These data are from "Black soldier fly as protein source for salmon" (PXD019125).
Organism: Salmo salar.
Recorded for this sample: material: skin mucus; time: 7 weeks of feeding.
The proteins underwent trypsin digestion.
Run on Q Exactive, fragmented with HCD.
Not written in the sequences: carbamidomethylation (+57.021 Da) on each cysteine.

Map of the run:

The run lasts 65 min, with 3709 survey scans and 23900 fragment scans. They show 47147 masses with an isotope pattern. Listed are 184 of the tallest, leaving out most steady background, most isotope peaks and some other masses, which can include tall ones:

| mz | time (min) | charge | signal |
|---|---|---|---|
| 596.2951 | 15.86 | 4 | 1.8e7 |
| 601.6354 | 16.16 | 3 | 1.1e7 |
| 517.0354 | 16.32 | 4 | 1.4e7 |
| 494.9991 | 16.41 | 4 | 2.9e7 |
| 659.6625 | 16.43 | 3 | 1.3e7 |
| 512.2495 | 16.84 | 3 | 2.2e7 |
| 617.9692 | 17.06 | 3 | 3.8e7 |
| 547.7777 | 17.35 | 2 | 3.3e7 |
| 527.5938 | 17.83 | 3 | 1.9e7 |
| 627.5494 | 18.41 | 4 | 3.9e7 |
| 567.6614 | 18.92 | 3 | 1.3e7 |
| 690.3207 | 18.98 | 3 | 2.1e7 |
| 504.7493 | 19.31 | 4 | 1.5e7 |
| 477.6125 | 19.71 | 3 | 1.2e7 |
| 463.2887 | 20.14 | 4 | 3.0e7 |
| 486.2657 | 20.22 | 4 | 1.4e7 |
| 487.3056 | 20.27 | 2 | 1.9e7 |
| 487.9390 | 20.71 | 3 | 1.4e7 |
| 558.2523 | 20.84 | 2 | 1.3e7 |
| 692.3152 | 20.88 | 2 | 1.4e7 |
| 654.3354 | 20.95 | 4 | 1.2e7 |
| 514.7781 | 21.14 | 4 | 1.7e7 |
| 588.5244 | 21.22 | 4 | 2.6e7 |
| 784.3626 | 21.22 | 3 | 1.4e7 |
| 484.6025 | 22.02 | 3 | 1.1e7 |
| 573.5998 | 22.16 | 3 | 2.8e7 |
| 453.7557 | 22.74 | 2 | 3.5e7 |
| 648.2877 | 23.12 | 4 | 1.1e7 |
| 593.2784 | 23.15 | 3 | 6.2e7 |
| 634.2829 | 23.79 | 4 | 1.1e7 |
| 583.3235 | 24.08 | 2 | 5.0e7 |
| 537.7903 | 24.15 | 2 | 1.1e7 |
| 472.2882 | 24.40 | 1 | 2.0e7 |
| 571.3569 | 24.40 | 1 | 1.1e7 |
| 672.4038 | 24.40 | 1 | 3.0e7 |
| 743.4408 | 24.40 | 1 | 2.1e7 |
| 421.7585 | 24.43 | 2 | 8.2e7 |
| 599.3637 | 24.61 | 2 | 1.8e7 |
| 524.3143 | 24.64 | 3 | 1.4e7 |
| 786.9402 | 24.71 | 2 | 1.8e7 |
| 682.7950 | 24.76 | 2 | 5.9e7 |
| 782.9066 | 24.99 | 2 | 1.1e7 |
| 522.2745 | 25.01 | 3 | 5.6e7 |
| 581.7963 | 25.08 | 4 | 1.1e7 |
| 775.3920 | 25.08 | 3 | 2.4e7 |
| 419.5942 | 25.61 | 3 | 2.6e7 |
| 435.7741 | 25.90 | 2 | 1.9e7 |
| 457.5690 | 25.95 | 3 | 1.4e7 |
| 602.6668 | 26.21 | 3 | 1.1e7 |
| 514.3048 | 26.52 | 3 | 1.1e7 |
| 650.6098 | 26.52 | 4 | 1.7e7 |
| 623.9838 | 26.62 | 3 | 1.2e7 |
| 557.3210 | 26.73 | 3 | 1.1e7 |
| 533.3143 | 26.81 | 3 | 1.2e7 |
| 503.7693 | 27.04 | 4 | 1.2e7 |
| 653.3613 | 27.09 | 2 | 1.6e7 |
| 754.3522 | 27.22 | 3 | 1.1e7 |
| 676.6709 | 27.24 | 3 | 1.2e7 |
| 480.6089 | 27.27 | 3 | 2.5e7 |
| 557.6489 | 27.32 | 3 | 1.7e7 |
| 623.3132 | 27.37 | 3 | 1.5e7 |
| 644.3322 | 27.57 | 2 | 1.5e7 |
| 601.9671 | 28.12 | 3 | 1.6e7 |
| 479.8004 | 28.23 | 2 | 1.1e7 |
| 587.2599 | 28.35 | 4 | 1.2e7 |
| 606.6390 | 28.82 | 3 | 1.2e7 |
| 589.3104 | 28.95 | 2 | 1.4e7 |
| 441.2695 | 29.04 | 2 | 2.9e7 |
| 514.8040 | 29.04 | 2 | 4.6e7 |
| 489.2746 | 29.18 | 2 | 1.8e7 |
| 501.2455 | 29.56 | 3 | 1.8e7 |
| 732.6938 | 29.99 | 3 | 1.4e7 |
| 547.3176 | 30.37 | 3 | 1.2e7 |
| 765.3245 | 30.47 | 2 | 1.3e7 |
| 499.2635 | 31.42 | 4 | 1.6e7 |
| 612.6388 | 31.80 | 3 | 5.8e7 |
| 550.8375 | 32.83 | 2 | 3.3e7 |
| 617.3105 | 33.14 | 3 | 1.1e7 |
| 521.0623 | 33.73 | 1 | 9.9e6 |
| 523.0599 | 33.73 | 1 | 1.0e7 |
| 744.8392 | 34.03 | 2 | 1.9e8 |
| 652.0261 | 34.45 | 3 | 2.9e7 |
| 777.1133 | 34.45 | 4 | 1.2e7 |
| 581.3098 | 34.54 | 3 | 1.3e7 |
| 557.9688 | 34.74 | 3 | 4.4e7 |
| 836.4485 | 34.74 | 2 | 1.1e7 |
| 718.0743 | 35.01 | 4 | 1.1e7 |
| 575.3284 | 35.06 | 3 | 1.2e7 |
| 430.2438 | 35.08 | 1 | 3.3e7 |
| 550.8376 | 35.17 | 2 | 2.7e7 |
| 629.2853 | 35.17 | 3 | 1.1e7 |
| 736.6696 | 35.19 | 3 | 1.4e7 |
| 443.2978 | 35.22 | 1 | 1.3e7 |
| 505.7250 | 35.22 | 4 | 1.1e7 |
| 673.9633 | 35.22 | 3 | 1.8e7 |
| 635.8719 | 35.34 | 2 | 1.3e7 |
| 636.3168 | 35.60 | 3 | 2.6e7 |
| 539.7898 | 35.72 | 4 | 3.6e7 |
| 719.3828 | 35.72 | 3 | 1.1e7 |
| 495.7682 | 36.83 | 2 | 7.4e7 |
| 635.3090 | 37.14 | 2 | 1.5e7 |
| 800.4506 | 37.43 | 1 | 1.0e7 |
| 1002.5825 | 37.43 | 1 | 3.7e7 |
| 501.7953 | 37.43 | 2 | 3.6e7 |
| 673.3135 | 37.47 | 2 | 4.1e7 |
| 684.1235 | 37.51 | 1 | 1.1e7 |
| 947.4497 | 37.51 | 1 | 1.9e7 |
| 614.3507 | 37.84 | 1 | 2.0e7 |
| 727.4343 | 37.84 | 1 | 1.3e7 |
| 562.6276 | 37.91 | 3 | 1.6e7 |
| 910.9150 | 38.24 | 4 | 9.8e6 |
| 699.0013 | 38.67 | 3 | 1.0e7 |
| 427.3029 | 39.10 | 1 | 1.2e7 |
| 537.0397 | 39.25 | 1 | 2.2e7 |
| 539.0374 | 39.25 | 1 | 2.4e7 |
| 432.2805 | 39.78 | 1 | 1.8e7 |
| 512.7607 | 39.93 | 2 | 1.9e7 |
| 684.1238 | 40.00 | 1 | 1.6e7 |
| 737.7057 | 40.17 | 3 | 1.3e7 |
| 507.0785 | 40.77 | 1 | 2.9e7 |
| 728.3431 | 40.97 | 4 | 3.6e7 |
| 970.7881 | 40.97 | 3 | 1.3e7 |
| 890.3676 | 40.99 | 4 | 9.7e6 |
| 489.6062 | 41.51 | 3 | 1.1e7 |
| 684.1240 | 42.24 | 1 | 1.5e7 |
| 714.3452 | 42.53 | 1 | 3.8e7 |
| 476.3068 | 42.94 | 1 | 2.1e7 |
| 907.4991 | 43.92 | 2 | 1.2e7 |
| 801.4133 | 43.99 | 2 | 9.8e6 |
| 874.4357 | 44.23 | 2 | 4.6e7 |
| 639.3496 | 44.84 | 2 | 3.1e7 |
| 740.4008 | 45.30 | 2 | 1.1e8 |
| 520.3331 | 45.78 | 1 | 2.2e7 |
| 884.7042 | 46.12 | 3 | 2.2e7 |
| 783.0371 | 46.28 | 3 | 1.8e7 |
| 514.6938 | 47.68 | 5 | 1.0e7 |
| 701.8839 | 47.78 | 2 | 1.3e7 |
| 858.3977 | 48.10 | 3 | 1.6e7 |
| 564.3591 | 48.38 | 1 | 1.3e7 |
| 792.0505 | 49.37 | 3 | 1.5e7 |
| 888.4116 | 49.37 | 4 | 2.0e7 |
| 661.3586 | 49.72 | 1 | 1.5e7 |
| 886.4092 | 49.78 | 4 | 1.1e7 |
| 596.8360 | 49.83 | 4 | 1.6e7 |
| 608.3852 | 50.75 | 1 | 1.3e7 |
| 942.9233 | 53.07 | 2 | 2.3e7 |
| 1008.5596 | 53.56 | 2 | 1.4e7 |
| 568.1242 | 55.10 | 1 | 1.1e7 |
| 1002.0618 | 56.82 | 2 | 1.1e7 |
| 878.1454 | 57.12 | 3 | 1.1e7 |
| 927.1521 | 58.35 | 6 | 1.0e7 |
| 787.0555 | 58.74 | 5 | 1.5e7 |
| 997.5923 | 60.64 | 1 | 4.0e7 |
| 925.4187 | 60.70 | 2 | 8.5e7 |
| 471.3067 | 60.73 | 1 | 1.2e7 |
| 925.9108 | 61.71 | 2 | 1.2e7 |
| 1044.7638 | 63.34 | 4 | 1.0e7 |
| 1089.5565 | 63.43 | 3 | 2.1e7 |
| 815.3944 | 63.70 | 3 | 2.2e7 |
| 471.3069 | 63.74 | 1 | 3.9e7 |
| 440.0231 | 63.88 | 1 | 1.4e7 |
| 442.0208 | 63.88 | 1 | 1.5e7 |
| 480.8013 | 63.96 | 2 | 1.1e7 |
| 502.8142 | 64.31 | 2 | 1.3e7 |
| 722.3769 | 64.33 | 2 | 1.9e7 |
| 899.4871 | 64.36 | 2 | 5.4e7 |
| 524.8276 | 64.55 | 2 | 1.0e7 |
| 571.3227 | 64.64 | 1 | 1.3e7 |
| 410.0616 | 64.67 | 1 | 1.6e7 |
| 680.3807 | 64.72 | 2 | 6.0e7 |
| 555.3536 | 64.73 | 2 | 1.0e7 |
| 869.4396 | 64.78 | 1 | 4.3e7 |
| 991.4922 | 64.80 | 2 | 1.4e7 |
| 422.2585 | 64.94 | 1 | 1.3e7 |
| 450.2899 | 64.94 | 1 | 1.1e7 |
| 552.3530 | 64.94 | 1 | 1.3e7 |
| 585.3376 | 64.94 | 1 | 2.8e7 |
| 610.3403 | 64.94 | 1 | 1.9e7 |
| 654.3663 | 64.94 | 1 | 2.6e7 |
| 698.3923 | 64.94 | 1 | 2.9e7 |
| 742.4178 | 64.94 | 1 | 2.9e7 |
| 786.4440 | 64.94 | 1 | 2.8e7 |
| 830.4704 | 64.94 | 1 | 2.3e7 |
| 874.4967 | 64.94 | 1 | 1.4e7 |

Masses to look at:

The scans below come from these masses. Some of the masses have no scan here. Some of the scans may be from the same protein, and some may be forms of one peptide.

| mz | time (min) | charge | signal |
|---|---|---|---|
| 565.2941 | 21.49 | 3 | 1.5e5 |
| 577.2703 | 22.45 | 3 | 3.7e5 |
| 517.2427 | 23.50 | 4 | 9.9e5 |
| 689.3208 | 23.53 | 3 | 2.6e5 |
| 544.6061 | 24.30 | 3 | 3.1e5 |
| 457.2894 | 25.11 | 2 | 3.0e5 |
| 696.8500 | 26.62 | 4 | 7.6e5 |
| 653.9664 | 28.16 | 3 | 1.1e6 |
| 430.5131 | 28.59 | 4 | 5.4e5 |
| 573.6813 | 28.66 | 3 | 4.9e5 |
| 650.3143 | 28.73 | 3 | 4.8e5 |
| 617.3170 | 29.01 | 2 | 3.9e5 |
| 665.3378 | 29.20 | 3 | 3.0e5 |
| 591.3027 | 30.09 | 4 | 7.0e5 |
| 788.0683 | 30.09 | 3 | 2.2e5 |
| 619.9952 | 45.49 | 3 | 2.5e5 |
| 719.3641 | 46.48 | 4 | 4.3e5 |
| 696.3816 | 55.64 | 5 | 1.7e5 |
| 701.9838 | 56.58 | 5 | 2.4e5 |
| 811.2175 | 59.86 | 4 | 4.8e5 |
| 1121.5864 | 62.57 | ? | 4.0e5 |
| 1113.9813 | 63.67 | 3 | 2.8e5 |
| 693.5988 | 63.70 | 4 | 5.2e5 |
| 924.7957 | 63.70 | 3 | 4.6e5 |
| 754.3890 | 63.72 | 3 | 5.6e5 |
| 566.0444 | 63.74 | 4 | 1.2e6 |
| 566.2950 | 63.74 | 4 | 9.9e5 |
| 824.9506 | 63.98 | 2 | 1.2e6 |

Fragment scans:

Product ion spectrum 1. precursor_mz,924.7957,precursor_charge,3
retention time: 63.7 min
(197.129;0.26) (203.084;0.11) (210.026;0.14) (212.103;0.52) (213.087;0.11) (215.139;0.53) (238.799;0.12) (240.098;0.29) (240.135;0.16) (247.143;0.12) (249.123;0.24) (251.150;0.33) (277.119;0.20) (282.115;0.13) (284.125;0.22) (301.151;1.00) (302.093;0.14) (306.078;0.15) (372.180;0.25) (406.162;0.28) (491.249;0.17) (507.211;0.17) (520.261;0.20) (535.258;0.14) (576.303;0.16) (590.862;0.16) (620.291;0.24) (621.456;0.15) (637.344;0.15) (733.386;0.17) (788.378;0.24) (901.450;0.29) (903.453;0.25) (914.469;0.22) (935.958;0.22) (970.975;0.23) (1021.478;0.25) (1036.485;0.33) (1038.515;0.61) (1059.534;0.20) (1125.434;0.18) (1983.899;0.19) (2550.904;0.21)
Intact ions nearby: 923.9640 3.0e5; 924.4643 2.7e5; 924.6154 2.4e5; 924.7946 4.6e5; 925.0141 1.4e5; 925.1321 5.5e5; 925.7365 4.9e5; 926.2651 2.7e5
Call: ITFEELVKEMVDADIHLMKNNPNA with an M+1 precursor
Confidence: 90%
Other possibilities: nothing close
Source protein: GDP-mannose 4,6 dehydratase (gmds, A0A1S3KJC7)
Fragment annotation:
- y3, 301.151
- y7, 788.378
- y8, 901.450
- y9, 1038.515
- y10++, 576.303
- b2, 215.139
- b4, 491.249
- b5, 620.291
- b6, 733.386
- b16++, 935.958
- y3-NH3, 284.125
- y9-NH3, 1021.478
- b2-H2O, 197.129
- internal-NP, 212.103
- internal-TF, 249.123
- internal-IH, 251.150
- internal-FE, 277.119
- internal-FEE, 406.162
- internal-TFEE, 507.211

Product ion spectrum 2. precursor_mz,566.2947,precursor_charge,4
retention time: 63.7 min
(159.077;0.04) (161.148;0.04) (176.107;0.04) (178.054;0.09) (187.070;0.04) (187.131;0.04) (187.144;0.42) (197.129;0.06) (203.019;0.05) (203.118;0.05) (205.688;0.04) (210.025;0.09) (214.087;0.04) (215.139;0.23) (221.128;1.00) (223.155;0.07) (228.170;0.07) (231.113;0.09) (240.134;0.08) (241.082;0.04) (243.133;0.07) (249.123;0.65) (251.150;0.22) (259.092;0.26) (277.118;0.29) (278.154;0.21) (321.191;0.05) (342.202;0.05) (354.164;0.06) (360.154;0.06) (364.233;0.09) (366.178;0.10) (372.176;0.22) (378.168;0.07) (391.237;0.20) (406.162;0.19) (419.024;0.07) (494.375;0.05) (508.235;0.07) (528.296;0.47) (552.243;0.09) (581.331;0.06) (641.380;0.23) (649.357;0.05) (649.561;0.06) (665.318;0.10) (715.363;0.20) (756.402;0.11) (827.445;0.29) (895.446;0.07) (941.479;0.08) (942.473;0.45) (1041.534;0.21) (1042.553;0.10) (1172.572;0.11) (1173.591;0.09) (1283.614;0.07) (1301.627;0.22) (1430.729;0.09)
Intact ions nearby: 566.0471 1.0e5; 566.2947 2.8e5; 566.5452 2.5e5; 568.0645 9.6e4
Call: ITFEELVKEMVDADIHLMK with an M+1 precursor
Confidence: 99%
Other possibilities: nothing close
Source protein: GDP-mannose 4,6 dehydratase (gmds, A0A1S3KJC7)
Fragment annotation:
- y2, 278.154
- y3, 391.237
- y4, 528.296
- y5, 641.380
- y5++, 321.191
- y6, 756.402
- y7, 827.445
- y8, 942.473
- y9, 1041.534
- y10, 1172.572
- y11, 1301.627
- y12++, 715.363
- b2, 215.139
- y11-H2O, 1283.614
- y16-H2O++, 941.479
- b2-H2O, 197.129
- a2, 187.144
- internal-DA-CO, 159.077
- internal-DA, 187.070
- internal-TF-CO, 221.128
- internal-IH-CO, 223.155
- internal-VK, 228.170
- internal-TF-H2O, 231.113
- internal-EE-H2O, 241.082
- internal-EL, 243.133
- internal-TF, 249.123
- internal-IH, 251.150
- internal-EE, 259.092
- internal-FE, 277.118
- internal-ELV, 342.202
- internal-EEL-H2O, 354.164
- internal-TFE-H2O, 360.154
- internal-IHL, 364.233
- internal-DIH, 366.178
- internal-EEL, 372.176
- internal-TFE, 378.168
- internal-FEE, 406.162

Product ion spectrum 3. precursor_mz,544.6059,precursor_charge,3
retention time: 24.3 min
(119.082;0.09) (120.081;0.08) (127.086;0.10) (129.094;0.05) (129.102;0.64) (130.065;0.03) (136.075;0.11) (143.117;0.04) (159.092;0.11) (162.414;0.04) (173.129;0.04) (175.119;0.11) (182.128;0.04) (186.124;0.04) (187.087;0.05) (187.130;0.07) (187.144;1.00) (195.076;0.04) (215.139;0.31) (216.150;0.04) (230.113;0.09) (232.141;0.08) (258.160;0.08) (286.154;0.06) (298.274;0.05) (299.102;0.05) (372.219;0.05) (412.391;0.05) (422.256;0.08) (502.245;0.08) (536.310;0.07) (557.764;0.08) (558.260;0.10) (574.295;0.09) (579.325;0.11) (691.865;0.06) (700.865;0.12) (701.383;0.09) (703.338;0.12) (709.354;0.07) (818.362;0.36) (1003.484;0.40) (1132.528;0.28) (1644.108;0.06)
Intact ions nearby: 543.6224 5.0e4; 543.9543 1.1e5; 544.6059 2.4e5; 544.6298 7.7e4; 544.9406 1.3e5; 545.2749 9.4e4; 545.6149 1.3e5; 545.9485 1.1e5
Call: TIVWEGKDENEVGR
Confidence: 99%
Other possibilities: nothing close
Source protein: GDP-mannose 4,6 dehydratase (gmds, A0A1S3KJC7)
Fragment annotation:
- y1, 175.119
- y2, 232.141
- y5, 574.295
- y6, 703.338
- y7, 818.362
- y9, 1003.484
- y9++, 502.245
- y10, 1132.528
- b2, 215.139
- y10-H2O++, 557.764
- a2, 187.144
- internal-GK, 186.124
- internal-VW-CO, 258.160
- internal-VW, 286.154
- Imm-W, 159.092

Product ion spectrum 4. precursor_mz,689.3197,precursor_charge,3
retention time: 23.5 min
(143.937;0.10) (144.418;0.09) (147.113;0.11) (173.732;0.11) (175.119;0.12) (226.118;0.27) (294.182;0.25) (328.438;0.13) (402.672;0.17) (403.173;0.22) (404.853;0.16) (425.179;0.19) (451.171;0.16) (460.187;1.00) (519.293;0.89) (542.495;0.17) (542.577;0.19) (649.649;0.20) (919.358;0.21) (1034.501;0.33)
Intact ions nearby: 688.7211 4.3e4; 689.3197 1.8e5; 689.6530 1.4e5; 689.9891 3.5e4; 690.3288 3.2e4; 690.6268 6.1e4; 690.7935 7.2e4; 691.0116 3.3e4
Call: [+42.0106]-ASSHHQNDLSSGFHPQFK
Confidence: 90%
Other possibilities: nothing close
Source protein: Cystathionine gamma-lyase (CGL, B5X1V6)
Fragment annotation:
- y1, 147.113
- y2, 294.182
- y4, 519.293
- y9, 1034.501
- b4, 425.179
- b7++, 402.672
- b8, 919.358
- b8++, 460.187
- internal-PQ, 226.118

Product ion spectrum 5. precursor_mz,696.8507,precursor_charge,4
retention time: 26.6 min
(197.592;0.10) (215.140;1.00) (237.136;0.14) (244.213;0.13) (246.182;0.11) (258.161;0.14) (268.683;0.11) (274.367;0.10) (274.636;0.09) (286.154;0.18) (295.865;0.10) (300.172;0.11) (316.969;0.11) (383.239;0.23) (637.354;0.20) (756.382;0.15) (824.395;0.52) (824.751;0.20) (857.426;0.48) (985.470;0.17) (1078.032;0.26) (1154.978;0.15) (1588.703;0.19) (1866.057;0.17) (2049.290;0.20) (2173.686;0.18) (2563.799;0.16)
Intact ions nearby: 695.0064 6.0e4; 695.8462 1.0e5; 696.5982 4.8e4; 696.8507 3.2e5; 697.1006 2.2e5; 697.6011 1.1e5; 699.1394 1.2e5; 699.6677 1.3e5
Call: TIVWEGKDENEVGRCQETGVIHVK with an M+1 precursor
Confidence: 60%
Other possibilities: nothing close
Source protein: GDP-mannose 4,6 dehydratase (gmds, A0A1S3KJC7), if the peptide is right
Fragment annotation:
- y2, 246.182
- y3, 383.239
- y17++, 985.470
- y19++, 1078.032
- b2, 215.140

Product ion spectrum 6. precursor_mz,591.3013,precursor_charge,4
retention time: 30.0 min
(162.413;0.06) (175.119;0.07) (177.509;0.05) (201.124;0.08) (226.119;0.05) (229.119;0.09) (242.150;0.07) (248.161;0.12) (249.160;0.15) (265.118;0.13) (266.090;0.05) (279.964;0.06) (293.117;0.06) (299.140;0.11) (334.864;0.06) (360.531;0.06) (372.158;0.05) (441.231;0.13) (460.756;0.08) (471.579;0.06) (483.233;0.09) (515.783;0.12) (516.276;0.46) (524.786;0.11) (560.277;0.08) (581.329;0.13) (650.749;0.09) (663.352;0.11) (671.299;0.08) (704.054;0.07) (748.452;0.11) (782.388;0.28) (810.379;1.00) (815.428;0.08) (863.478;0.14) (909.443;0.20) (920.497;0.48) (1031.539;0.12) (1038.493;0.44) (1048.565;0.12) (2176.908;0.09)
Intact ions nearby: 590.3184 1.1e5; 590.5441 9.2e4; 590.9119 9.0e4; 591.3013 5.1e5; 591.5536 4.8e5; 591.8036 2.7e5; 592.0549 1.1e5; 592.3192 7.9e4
Call: YYRPTEVEYLQGDSTKALTK
Confidence: 99%
Other possibilities: nothing close
Source protein: GDP-mannose 4,6 dehydratase (gmds, A0A1S3KJC7)
Fragment annotation:
- y2, 248.161
- y7, 748.452
- y8, 863.478
- y9, 920.497
- y9++, 460.756
- y10, 1048.565
- y10++, 524.786
- y11++, 581.329
- b3, 483.233
- b6, 810.379
- b7, 909.443
- b8, 1038.493
- y10-NH3, 1031.539
- y10-H2O++, 515.783
- y10-NH3++, 516.276
- a2, 299.140
- a6, 782.388
- internal-EV-CO, 201.124
- internal-EV, 229.119
- internal-LQ, 242.150

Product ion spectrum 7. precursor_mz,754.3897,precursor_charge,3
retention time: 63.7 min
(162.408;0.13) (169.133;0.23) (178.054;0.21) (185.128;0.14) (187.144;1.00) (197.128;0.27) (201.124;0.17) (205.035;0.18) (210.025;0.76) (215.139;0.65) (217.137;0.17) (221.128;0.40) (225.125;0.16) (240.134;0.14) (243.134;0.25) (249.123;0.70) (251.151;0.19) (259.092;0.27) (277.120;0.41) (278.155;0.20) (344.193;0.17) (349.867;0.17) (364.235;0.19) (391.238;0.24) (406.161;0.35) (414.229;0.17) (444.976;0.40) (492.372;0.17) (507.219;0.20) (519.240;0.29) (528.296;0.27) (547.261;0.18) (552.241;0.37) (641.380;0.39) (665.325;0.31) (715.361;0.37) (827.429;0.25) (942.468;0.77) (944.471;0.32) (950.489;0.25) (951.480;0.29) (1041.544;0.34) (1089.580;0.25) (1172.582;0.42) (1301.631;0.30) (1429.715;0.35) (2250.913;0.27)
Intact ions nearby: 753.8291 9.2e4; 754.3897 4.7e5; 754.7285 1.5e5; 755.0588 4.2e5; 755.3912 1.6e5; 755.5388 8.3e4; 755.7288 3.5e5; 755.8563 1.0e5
Call: ITFEELVKEMVDADIHLMK
Confidence: 99%
Other possibilities: nothing close
Source protein: GDP-mannose 4,6 dehydratase (gmds, A0A1S3KJC7)
Fragment annotation:
- y2, 278.155
- y3, 391.238
- y4, 528.296
- y5, 641.380
- y7++, 414.229
- y8, 942.468
- y9, 1041.544
- y10, 1172.582
- y11, 1301.631
- y12, 1429.715
- y12++, 715.361
- y16++, 950.489
- b2, 215.139
- b9, 1089.580
- b2-H2O, 197.128
- b3-H2O, 344.193
- a2, 187.144
- internal-TF-CO, 221.128
- internal-EL-H2O, 225.125
- internal-EL, 243.134
- internal-TF, 249.123
- internal-IH, 251.151
- internal-EE, 259.092
- internal-FE, 277.120
- internal-IHL, 364.235
- internal-FEE, 406.161

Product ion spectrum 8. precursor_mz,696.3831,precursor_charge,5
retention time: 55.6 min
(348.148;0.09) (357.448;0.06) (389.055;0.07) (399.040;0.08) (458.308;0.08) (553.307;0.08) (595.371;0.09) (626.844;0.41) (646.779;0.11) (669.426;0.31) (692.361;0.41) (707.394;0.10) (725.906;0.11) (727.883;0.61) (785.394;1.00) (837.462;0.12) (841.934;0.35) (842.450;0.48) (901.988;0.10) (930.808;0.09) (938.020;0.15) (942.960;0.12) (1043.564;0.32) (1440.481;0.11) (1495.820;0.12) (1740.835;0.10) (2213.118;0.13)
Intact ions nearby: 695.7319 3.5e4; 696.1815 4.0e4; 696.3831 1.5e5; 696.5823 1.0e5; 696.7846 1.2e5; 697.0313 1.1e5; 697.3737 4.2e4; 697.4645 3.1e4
Call: KVAVITGITGQDGSYLAEFLLEKGYEVHGILR with an M+1 precursor
Confidence: 60%
Other possibilities: nothing close
Source protein: GDP-mannose 4,6 dehydratase (gmds, A0A1S3KJC7), if the peptide is right
Fragment annotation:
- y4, 458.308
- y5, 595.371
- y9, 1043.564
- y12++, 707.394
- y14++, 837.462
- y15++, 901.988
- b7, 669.426

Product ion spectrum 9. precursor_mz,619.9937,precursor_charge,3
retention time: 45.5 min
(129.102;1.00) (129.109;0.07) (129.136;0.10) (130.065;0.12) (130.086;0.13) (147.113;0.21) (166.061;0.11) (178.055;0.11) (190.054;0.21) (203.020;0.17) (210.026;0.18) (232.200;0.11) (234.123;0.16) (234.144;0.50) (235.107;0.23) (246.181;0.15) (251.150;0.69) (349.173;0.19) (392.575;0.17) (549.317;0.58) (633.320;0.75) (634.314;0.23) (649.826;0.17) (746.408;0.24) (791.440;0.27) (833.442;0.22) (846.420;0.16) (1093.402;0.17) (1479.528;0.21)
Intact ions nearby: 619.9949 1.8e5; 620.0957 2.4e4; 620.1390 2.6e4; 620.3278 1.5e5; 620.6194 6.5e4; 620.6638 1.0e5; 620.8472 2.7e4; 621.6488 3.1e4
Call: IHLGQLESFSLGNLDSK
Confidence: 99%
Other possibilities: nothing close
Source protein: GDP-mannose 4,6 dehydratase (gmds, A0A1S3KJC7)
Fragment annotation:
- y1, 147.113
- y2, 234.144
- y3, 349.173
- y6, 633.320
- y7, 746.408
- y8, 833.442
- b2, 251.150
- b5, 549.317
- b7, 791.440
- y1-H2O, 129.102
- y1-NH3, 130.086
- internal-SF, 235.107

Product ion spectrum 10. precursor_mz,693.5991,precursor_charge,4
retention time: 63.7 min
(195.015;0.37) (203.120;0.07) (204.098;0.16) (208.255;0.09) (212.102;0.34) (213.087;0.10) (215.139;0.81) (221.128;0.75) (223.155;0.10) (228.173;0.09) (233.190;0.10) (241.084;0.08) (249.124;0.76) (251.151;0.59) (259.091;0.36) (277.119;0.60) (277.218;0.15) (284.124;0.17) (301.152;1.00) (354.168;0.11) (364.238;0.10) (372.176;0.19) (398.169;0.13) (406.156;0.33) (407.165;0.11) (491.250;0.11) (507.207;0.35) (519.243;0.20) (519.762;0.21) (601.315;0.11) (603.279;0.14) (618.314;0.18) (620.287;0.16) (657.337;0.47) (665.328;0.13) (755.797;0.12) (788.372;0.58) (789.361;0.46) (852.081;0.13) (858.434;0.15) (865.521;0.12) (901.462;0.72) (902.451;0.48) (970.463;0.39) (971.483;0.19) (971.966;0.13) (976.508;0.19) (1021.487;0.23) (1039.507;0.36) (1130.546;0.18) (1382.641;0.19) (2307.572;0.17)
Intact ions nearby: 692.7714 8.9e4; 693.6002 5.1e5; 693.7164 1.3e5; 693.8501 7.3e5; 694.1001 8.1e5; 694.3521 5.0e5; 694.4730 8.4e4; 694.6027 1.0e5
Relative to scan 7, this peptide measures about 510.22 Da heavier. Recurring here: scan 7's b2. Moved by the same mass, divided by the ion's charge: scan 7's y2 to 788.372 (y7 here), y3 to 901.462 (y8 here), y12++ to 970.463 (y17++ here).
Call: ITFEELVKEMVDADIHLMKNNPNA
Confidence: 90%
Other possibilities: nothing close
Source protein: GDP-mannose 4,6 dehydratase (gmds, A0A1S3KJC7)
Fragment annotation:
- y2, 204.098
- y3, 301.152
- y6, 657.337
- y7, 788.372
- y8, 901.462
- y9++, 519.762
- y17++, 970.463
- y23++++, 665.328
- b2, 215.139
- b4, 491.250
- b5, 620.287
- y3-NH3, 284.124
- y4-NH3, 398.169
- y9-NH3, 1021.487
- b15-H2O++, 858.434
- internal-EEL-H2O, 354.168
- internal-EEL, 372.176
- internal-TFEE, 507.207
- internal-FEEL, 519.243

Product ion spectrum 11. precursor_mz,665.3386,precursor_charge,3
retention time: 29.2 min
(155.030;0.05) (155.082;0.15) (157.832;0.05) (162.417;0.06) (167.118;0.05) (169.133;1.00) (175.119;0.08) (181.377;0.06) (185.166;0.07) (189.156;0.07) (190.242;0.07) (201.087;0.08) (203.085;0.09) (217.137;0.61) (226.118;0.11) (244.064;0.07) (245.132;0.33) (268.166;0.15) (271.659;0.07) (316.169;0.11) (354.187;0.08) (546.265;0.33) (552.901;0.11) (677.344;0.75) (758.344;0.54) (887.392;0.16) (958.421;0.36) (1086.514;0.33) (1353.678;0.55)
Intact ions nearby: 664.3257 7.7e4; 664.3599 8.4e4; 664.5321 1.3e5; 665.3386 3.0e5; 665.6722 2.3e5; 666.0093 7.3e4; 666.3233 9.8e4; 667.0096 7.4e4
Call: LMAEPVPGIKAEPDEGNAR
Confidence: 99%
Other possibilities: nothing close
Source protein: Ubiquitin-conjugating enzyme E2 N (ube2na, A0A1S3MKT9)
Fragment annotation:
- y1, 175.119
- y5, 546.265
- y7, 758.344
- y8, 887.392
- y9, 958.421
- y10, 1086.514
- y13, 1353.678
- y13++, 677.344
- b2, 245.132
- b3, 316.169
- a2, 217.137
- internal-PG, 155.082
- internal-AE, 201.087
- internal-MA, 203.085
- internal-PGI, 268.166

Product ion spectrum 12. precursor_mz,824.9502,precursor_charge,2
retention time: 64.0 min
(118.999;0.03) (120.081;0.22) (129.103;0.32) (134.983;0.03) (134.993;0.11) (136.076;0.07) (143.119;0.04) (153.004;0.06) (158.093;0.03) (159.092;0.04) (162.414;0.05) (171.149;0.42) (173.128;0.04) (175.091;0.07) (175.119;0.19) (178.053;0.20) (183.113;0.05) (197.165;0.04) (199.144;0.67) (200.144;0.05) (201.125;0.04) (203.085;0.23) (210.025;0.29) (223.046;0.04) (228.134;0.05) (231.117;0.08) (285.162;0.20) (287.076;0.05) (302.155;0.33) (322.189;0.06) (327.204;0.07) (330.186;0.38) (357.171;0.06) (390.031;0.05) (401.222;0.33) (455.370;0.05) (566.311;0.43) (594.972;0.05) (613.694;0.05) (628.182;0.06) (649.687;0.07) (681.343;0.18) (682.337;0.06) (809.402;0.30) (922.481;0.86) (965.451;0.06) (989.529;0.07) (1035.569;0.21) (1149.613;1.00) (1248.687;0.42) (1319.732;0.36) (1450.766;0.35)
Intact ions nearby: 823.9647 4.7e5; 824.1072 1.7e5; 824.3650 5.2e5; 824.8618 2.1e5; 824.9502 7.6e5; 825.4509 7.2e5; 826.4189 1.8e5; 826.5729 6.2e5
Call: VVMAVNILQDMLFR
Confidence: 99%
Other possibilities: nothing close
Source protein: Proteasome subunit beta (LOC106588398, A0ABM3E411)
Fragment annotation:
- y1, 175.119
- y2, 322.189
- y4, 566.311
- y5, 681.343
- y6, 809.402
- y7, 922.481
- y8, 1035.569
- y9, 1149.613
- y10, 1248.687
- y11, 1319.732
- y12, 1450.766
- b2, 199.144
- b3, 330.186
- b4, 401.222
- y1-NH3, 158.093
- a2, 171.149
- internal-MA-CO, 175.091
- internal-MA, 203.085
- internal-NI, 228.134
- internal-VM, 231.117
- internal-VMA, 302.155
- internal-VNI, 327.204
- Imm-F, 120.081

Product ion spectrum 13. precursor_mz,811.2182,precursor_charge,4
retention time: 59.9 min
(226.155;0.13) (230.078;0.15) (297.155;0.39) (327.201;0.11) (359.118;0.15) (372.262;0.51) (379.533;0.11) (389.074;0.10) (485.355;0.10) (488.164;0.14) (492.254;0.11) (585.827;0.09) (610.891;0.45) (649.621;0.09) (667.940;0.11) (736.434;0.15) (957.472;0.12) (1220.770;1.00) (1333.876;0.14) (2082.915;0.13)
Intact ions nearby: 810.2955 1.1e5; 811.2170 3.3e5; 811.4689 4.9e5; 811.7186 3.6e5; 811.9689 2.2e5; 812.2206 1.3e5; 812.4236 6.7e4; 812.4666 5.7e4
Call: NDEELNKLLGGVTIAQGGVLPNIQAVLLPKK
Confidence: 60%
Other possibilities: nothing close
Source protein: Histone H2A (H2AX, B5X5B2), if the peptide is right
Fragment annotation:
- y3, 372.262
- y11, 1220.770
- y11++, 610.891
- b2, 230.078
- b3, 359.118
- b4, 488.164
- internal-PK, 226.155
- internal-LGGV, 327.201

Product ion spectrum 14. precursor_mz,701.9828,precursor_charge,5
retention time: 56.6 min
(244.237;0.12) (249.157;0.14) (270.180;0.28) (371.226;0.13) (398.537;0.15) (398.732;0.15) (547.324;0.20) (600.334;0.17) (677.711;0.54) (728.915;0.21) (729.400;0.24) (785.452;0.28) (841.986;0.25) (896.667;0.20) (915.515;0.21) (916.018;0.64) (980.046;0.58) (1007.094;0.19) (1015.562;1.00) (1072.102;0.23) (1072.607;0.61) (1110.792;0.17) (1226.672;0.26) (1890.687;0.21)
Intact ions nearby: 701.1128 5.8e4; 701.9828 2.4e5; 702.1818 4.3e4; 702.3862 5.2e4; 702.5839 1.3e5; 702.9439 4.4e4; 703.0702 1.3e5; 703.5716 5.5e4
Call: VAVITGITGQDGSYLAEFLLEKGYEVHGILRR with an M+1 precursor
Confidence: 90%
Other possibilities: nothing close
Source protein: GDP-mannose 4,6 dehydratase (gmds, A0A1S3KJC7)
Fragment annotation:
- y10++, 600.334
- y13++, 785.452
- y14++, 841.986
- y15++, 915.515
- y16++, 980.046
- y17++, 1015.562
- y18++, 1072.102
- b3, 270.180
- internal-LEK, 371.226
- y15++ isotope, 916.018
- y18++ isotope, 1072.607

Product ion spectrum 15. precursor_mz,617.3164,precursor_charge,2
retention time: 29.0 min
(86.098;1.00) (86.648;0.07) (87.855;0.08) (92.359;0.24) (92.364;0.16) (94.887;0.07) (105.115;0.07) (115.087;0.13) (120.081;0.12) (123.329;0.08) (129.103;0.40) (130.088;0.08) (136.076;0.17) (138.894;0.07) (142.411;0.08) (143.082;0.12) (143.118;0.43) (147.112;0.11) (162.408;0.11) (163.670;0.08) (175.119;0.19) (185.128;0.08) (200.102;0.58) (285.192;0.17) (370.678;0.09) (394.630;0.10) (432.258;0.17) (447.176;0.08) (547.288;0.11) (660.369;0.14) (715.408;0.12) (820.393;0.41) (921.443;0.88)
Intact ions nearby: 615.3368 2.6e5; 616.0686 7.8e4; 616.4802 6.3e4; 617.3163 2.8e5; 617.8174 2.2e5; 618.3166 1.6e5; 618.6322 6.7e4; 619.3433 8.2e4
Call: AAGITCIDSVAR
Confidence: 99%
Other possibilities: nothing close
Source protein: ADP-ribosylhydrolase ARH1 (LOC106586332, A0ABM3DXH9)
Fragment annotation:
- y1, 175.119
- y4, 432.258
- y5, 547.288
- y6, 660.369
- y7, 820.393
- y8, 921.443
- b2, 143.082
- b3, 200.102
- a2, 115.087
- Imm-L/I, 86.098

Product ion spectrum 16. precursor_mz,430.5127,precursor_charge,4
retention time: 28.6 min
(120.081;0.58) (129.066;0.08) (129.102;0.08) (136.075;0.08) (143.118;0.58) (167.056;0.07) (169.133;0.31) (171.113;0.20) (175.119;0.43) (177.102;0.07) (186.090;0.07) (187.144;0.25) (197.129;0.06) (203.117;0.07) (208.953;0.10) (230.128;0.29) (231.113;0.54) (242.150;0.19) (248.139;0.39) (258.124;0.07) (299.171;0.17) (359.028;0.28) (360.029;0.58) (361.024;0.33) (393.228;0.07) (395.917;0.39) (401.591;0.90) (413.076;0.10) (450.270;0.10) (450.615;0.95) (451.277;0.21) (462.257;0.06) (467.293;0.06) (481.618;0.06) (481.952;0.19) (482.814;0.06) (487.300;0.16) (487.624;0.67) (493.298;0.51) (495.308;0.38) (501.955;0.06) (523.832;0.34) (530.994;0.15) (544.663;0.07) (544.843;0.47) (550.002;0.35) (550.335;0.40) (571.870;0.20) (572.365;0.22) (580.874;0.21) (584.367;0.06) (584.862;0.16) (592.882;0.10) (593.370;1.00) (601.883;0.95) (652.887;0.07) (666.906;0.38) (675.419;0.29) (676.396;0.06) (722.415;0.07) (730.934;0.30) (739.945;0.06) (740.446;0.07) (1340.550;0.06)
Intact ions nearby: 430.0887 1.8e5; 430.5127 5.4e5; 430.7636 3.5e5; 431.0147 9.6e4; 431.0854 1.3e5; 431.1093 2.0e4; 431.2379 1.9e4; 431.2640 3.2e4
Call: AGLQFPVGRVHRLLR
Confidence: 80%
Other possibilities: nothing close
Source protein: Histone H2A (H2AX, B5X5B2), if the peptide is right
Fragment annotation:
- y1, 175.119
- y10++, 601.883
- y10+++, 401.591
- y11++, 675.419
- y11+++, 450.615
- y12+++, 493.298
- y13+++, 530.994
- y14+++, 550.002
- b2, 129.066
- b3, 242.150
- y8-NH3++, 495.308
- y9-NH3++, 544.843
- y10-NH3++, 593.370
- y11-NH3++, 666.906
- y12-NH3++, 730.934
- internal-GL-CO, 143.118
- internal-PV-CO, 169.133
- internal-GL, 171.113
- internal-PV, 197.129
- internal-GLQ, 299.171
- Imm-F, 120.081
- y14+++ isotope, 550.335

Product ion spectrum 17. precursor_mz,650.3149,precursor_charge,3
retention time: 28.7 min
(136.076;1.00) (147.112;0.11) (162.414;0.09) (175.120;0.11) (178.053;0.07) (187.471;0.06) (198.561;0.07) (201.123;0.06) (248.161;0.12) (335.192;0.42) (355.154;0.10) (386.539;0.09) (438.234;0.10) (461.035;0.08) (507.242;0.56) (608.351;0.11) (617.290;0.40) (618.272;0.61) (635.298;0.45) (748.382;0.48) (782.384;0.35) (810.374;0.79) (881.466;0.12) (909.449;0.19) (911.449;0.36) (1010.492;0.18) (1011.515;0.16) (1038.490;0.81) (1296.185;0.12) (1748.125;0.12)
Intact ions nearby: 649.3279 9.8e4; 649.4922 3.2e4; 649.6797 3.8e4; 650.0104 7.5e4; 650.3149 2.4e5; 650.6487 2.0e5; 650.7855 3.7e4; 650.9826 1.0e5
Against scan 6, the neutral mass is about 413.25 Da lighter. Shared peaks include that scan's b6, b7, b8 and y2. Shifted by that mass: that scan's y7 to 335.192 (y3 here), y9 to 507.242 (y5 here), y10 to 635.298 (y6 here).
Call: YYRPTEVEYLQGDSTK
Confidence: 99%
Other possibilities: nothing close
Source protein: GDP-mannose 4,6 dehydratase (gmds, A0A1S3KJC7)
Fragment annotation:
- y1, 147.112
- y2, 248.161
- y3, 335.192
- y5, 507.242
- y6, 635.298
- y7, 748.382
- y8, 911.449
- b6, 810.374
- b7, 909.449
- b8, 1038.490
- y6-H2O, 617.290
- y6-NH3, 618.272
- a6, 782.384
- a8, 1010.492
- Imm-Y, 136.076

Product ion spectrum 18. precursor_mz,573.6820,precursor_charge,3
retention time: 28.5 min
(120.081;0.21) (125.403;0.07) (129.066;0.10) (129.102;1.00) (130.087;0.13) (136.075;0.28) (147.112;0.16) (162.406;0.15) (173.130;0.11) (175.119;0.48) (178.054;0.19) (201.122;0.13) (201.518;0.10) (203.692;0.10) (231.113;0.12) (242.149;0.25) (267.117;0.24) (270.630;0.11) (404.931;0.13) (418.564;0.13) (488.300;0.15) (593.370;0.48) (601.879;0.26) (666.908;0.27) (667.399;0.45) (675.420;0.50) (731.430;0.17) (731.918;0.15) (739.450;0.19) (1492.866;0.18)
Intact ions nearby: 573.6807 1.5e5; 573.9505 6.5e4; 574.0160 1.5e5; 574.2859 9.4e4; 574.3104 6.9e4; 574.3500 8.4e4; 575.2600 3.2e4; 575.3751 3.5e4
Call: AGLQFPVGRVHRLLR
Confidence: 90%
Other possibilities: nothing close
Source protein: Histone H2A (H2AX, B5X5B2)
Fragment annotation:
- y1, 175.119
- y10++, 601.879
- y11++, 675.420
- y12++, 739.450
- b2, 129.066
- b3, 242.149
- y10-NH3++, 593.370
- y11-NH3++, 666.908
- Imm-F, 120.081

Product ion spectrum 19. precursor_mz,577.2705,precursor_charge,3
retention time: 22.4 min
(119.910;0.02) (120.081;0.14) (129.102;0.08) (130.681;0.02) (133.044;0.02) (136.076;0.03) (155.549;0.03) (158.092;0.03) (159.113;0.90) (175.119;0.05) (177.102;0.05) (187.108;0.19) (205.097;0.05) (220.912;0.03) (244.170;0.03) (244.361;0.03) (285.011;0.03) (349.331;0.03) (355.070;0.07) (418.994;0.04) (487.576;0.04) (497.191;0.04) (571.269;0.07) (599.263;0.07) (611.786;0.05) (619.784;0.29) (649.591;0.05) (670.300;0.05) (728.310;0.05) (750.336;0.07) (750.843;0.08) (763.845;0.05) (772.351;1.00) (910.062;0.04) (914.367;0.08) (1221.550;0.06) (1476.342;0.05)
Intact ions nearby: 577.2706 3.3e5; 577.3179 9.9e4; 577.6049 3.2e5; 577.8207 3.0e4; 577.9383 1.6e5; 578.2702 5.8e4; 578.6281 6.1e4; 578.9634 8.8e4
Call: SVGFTPARGEEYTCR
Confidence: 99%
Other possibilities: nothing close
Source protein: a variant or close relative of Beta-2-microglobulin (B2m, Q9DD37)
Fragment annotation:
- y1, 175.119
- y4, 599.263
- y5, 728.310
- y7, 914.367
- y10++, 619.784
- y11++, 670.300
- y13++, 772.351
- b2, 187.108
- y1-NH3, 158.092
- y13-NH3++, 763.845
- a2, 159.113
- p-H2O+++, 571.269
- internal-GF-CO, 177.102
- internal-GF, 205.097
- Imm-F, 120.081
- Imm-C(cam), 133.044
- Imm-Y, 136.076

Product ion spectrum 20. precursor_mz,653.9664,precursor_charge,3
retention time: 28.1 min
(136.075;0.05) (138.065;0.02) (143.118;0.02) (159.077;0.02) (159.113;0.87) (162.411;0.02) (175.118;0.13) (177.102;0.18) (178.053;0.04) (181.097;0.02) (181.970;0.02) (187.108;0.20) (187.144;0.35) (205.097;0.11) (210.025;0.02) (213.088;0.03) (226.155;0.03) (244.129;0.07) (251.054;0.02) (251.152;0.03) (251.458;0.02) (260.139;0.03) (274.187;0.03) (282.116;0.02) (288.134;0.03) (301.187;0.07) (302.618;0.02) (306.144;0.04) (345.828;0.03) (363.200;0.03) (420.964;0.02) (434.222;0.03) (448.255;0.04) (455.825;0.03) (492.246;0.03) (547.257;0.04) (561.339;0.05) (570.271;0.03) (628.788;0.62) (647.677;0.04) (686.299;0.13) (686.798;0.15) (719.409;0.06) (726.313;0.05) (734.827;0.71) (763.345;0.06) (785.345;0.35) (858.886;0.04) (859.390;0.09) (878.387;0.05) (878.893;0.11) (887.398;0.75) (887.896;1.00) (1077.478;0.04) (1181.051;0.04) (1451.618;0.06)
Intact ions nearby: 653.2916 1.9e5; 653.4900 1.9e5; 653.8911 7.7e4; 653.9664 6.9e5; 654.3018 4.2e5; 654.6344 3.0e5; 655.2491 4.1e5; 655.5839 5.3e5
Call: SVGFTPDSGEEYTCRVR
Confidence: 99%
Other possibilities: nothing close
Source protein: Beta-2-microglobulin (B2m, Q9DD37)
Fragment annotation:
- y1, 175.118
- y2, 274.187
- y10++, 628.788
- y11++, 686.299
- y12++, 734.827
- y13++, 785.345
- y14++, 858.886
- y15++, 887.398
- b2, 187.108
- b3, 244.129
- b5, 492.246
- y12-NH3, 1451.618
- y12-NH3++, 726.313
- y15-H2O++, 878.387
- a2, 159.113
- internal-GF-CO, 177.102
- internal-GF, 205.097
- internal-PD, 213.088
- internal-GFT-H2O, 288.134
- internal-GFT, 306.144
- Imm-Y, 136.075
- y11++ isotope, 686.798
- y15++ isotope, 887.896

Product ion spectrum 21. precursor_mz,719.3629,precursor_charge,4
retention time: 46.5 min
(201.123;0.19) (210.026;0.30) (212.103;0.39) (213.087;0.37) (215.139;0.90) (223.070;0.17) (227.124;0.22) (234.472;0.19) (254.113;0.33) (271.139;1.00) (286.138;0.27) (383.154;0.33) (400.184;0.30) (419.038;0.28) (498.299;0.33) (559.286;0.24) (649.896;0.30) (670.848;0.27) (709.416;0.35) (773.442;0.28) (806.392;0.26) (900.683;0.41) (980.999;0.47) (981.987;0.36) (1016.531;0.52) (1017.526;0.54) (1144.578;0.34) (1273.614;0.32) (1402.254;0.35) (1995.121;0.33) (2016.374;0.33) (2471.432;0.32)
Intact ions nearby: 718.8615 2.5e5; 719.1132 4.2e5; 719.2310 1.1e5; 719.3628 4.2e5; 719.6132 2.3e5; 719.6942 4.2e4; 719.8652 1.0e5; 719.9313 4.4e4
Call: NGVEIPDAKQTDLAFEQGWQFHLTK with an M+2 precursor
Confidence: 90%
Other possibilities: nothing close
Source protein: Beta-2-microglobulin (B2m, Q9DD37)
Fragment annotation:
- y4, 498.299
- y6, 773.442
- y8, 1016.531
- y9, 1144.578
- y10, 1273.614
- b3, 271.139
- b4, 400.184
- b3-NH3, 254.113
- b4-NH3, 383.154
- internal-GVE, 286.138
- y8 isotope, 1017.526

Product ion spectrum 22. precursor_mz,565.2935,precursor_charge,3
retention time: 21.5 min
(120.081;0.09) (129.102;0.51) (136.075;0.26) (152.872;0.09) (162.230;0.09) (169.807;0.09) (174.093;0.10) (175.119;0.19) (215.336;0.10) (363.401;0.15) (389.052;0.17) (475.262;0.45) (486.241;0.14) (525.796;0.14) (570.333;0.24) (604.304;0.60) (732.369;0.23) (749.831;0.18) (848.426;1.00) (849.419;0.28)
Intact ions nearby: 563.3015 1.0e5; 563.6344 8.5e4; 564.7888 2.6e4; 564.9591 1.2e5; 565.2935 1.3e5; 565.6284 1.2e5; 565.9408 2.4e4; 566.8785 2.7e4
Call: LRAQTYDLQESNVR with an M+1 precursor
Confidence: 90%
Other possibilities: nothing close
Source protein: Septin (LOC106574278, A0A1S3MQN4)
Fragment annotation:
- y1, 175.119
- y4, 475.262
- y5, 604.304
- y6, 732.369
- b5, 570.333
- b7, 848.426
- Imm-Y, 136.075

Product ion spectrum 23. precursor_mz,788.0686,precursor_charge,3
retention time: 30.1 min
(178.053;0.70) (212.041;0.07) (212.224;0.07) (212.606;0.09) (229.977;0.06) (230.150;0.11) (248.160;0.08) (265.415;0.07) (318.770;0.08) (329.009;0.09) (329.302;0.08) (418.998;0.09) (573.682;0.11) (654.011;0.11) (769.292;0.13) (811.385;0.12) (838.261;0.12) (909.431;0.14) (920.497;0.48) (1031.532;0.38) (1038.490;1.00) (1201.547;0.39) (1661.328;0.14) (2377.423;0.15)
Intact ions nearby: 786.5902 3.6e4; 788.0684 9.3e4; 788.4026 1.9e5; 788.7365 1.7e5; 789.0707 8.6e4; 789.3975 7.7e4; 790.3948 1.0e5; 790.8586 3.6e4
The same neutral mass as scan 6, in a different charge state and at about the same time. Recurring here: scan 6's b7, b8, y2 and y9.
Call: YYRPTEVEYLQGDSTKALTK
Confidence: 90%
Other possibilities: nothing close
Source protein: GDP-mannose 4,6 dehydratase (gmds, A0A1S3KJC7)
Fragment annotation:
- y2, 248.160
- y9, 920.497
- b7, 909.431
- b8, 1038.490
- b9, 1201.547
- y2-H2O, 230.150
- y10-NH3, 1031.532

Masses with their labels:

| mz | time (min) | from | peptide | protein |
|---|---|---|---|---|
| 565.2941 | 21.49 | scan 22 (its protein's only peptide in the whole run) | LRAQTYDLQESNVR with an M+1 precursor | Septin (A0A1S3MQN4) (rests on one peptide) |
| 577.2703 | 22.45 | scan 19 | SVGFTPARGEEYTCR | a variant or close relative of B2m |
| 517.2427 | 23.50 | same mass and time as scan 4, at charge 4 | [+42.0106]-ASSHHQNDLSSGFHPQFK | CGL |
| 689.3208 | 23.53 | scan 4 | [+42.0106]-ASSHHQNDLSSGFHPQFK | CGL |
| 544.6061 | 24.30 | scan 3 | TIVWEGKDENEVGR | gmds |
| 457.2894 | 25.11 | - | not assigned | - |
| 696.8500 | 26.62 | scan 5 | TIVWEGKDENEVGRCQETGVIHVK with an M+1 precursor (uncertain) | gmds, if the peptide is right |
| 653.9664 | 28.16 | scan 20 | SVGFTPDSGEEYTCRVR | B2m |
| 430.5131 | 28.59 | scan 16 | AGLQFPVGRVHRLLR (uncertain) | H2AX, if the peptide is right |
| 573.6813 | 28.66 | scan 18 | AGLQFPVGRVHRLLR | H2AX |
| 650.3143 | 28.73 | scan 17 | YYRPTEVEYLQGDSTK | gmds |
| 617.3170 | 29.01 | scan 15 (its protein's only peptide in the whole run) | AAGITCIDSVAR | ADP-ribosylhydrolase ARH1 (A0ABM3DXH9) (rests on one peptide) |
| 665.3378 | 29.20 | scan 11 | LMAEPVPGIKAEPDEGNAR | ube2na |
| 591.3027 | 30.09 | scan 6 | YYRPTEVEYLQGDSTKALTK | gmds |
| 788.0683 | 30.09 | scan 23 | YYRPTEVEYLQGDSTKALTK | gmds |
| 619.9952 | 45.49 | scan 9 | IHLGQLESFSLGNLDSK | gmds |
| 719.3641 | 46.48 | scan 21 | NGVEIPDAKQTDLAFEQGWQFHLTK with an M+2 precursor | B2m |
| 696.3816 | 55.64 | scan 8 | KVAVITGITGQDGSYLAEFLLEKGYEVHGILR with an M+1 precursor (uncertain) | gmds, if the peptide is right |
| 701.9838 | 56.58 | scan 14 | VAVITGITGQDGSYLAEFLLEKGYEVHGILRR with an M+1 precursor | gmds |
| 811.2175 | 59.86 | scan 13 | NDEELNKLLGGVTIAQGGVLPNIQAVLLPKK (uncertain) | H2AX, if the peptide is right |
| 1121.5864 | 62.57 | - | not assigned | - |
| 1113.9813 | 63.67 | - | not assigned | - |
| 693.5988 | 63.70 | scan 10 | ITFEELVKEMVDADIHLMKNNPNA | gmds |
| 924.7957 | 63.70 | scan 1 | ITFEELVKEMVDADIHLMKNNPNA with an M+1 precursor | gmds |
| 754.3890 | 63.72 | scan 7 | ITFEELVKEMVDADIHLMK | gmds |
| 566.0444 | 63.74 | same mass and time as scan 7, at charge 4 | ITFEELVKEMVDADIHLMK | gmds |
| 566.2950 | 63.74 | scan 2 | ITFEELVKEMVDADIHLMK with an M+1 precursor | gmds |
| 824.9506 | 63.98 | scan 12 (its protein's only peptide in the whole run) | VVMAVNILQDMLFR | Proteasome subunit beta (A0ABM3E411) (rests on one peptide) |

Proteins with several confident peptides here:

- Scans 1, 2, 3, 6, 7, 9, 10, 14, 17 and 23: 7 peptides of GDP-mannose 4,6 dehydratase (gmds, A0A1S3KJC7). These scans cover residues 23-54, 235-251, 300-313, 328-347 and 354-377 of its 377 residues. Scans 5 and 8 may belong here too.
- Scans 19, 20 and 21: 3 peptides of Beta-2-microglobulin (B2m, Q9DD37) or of its close relatives.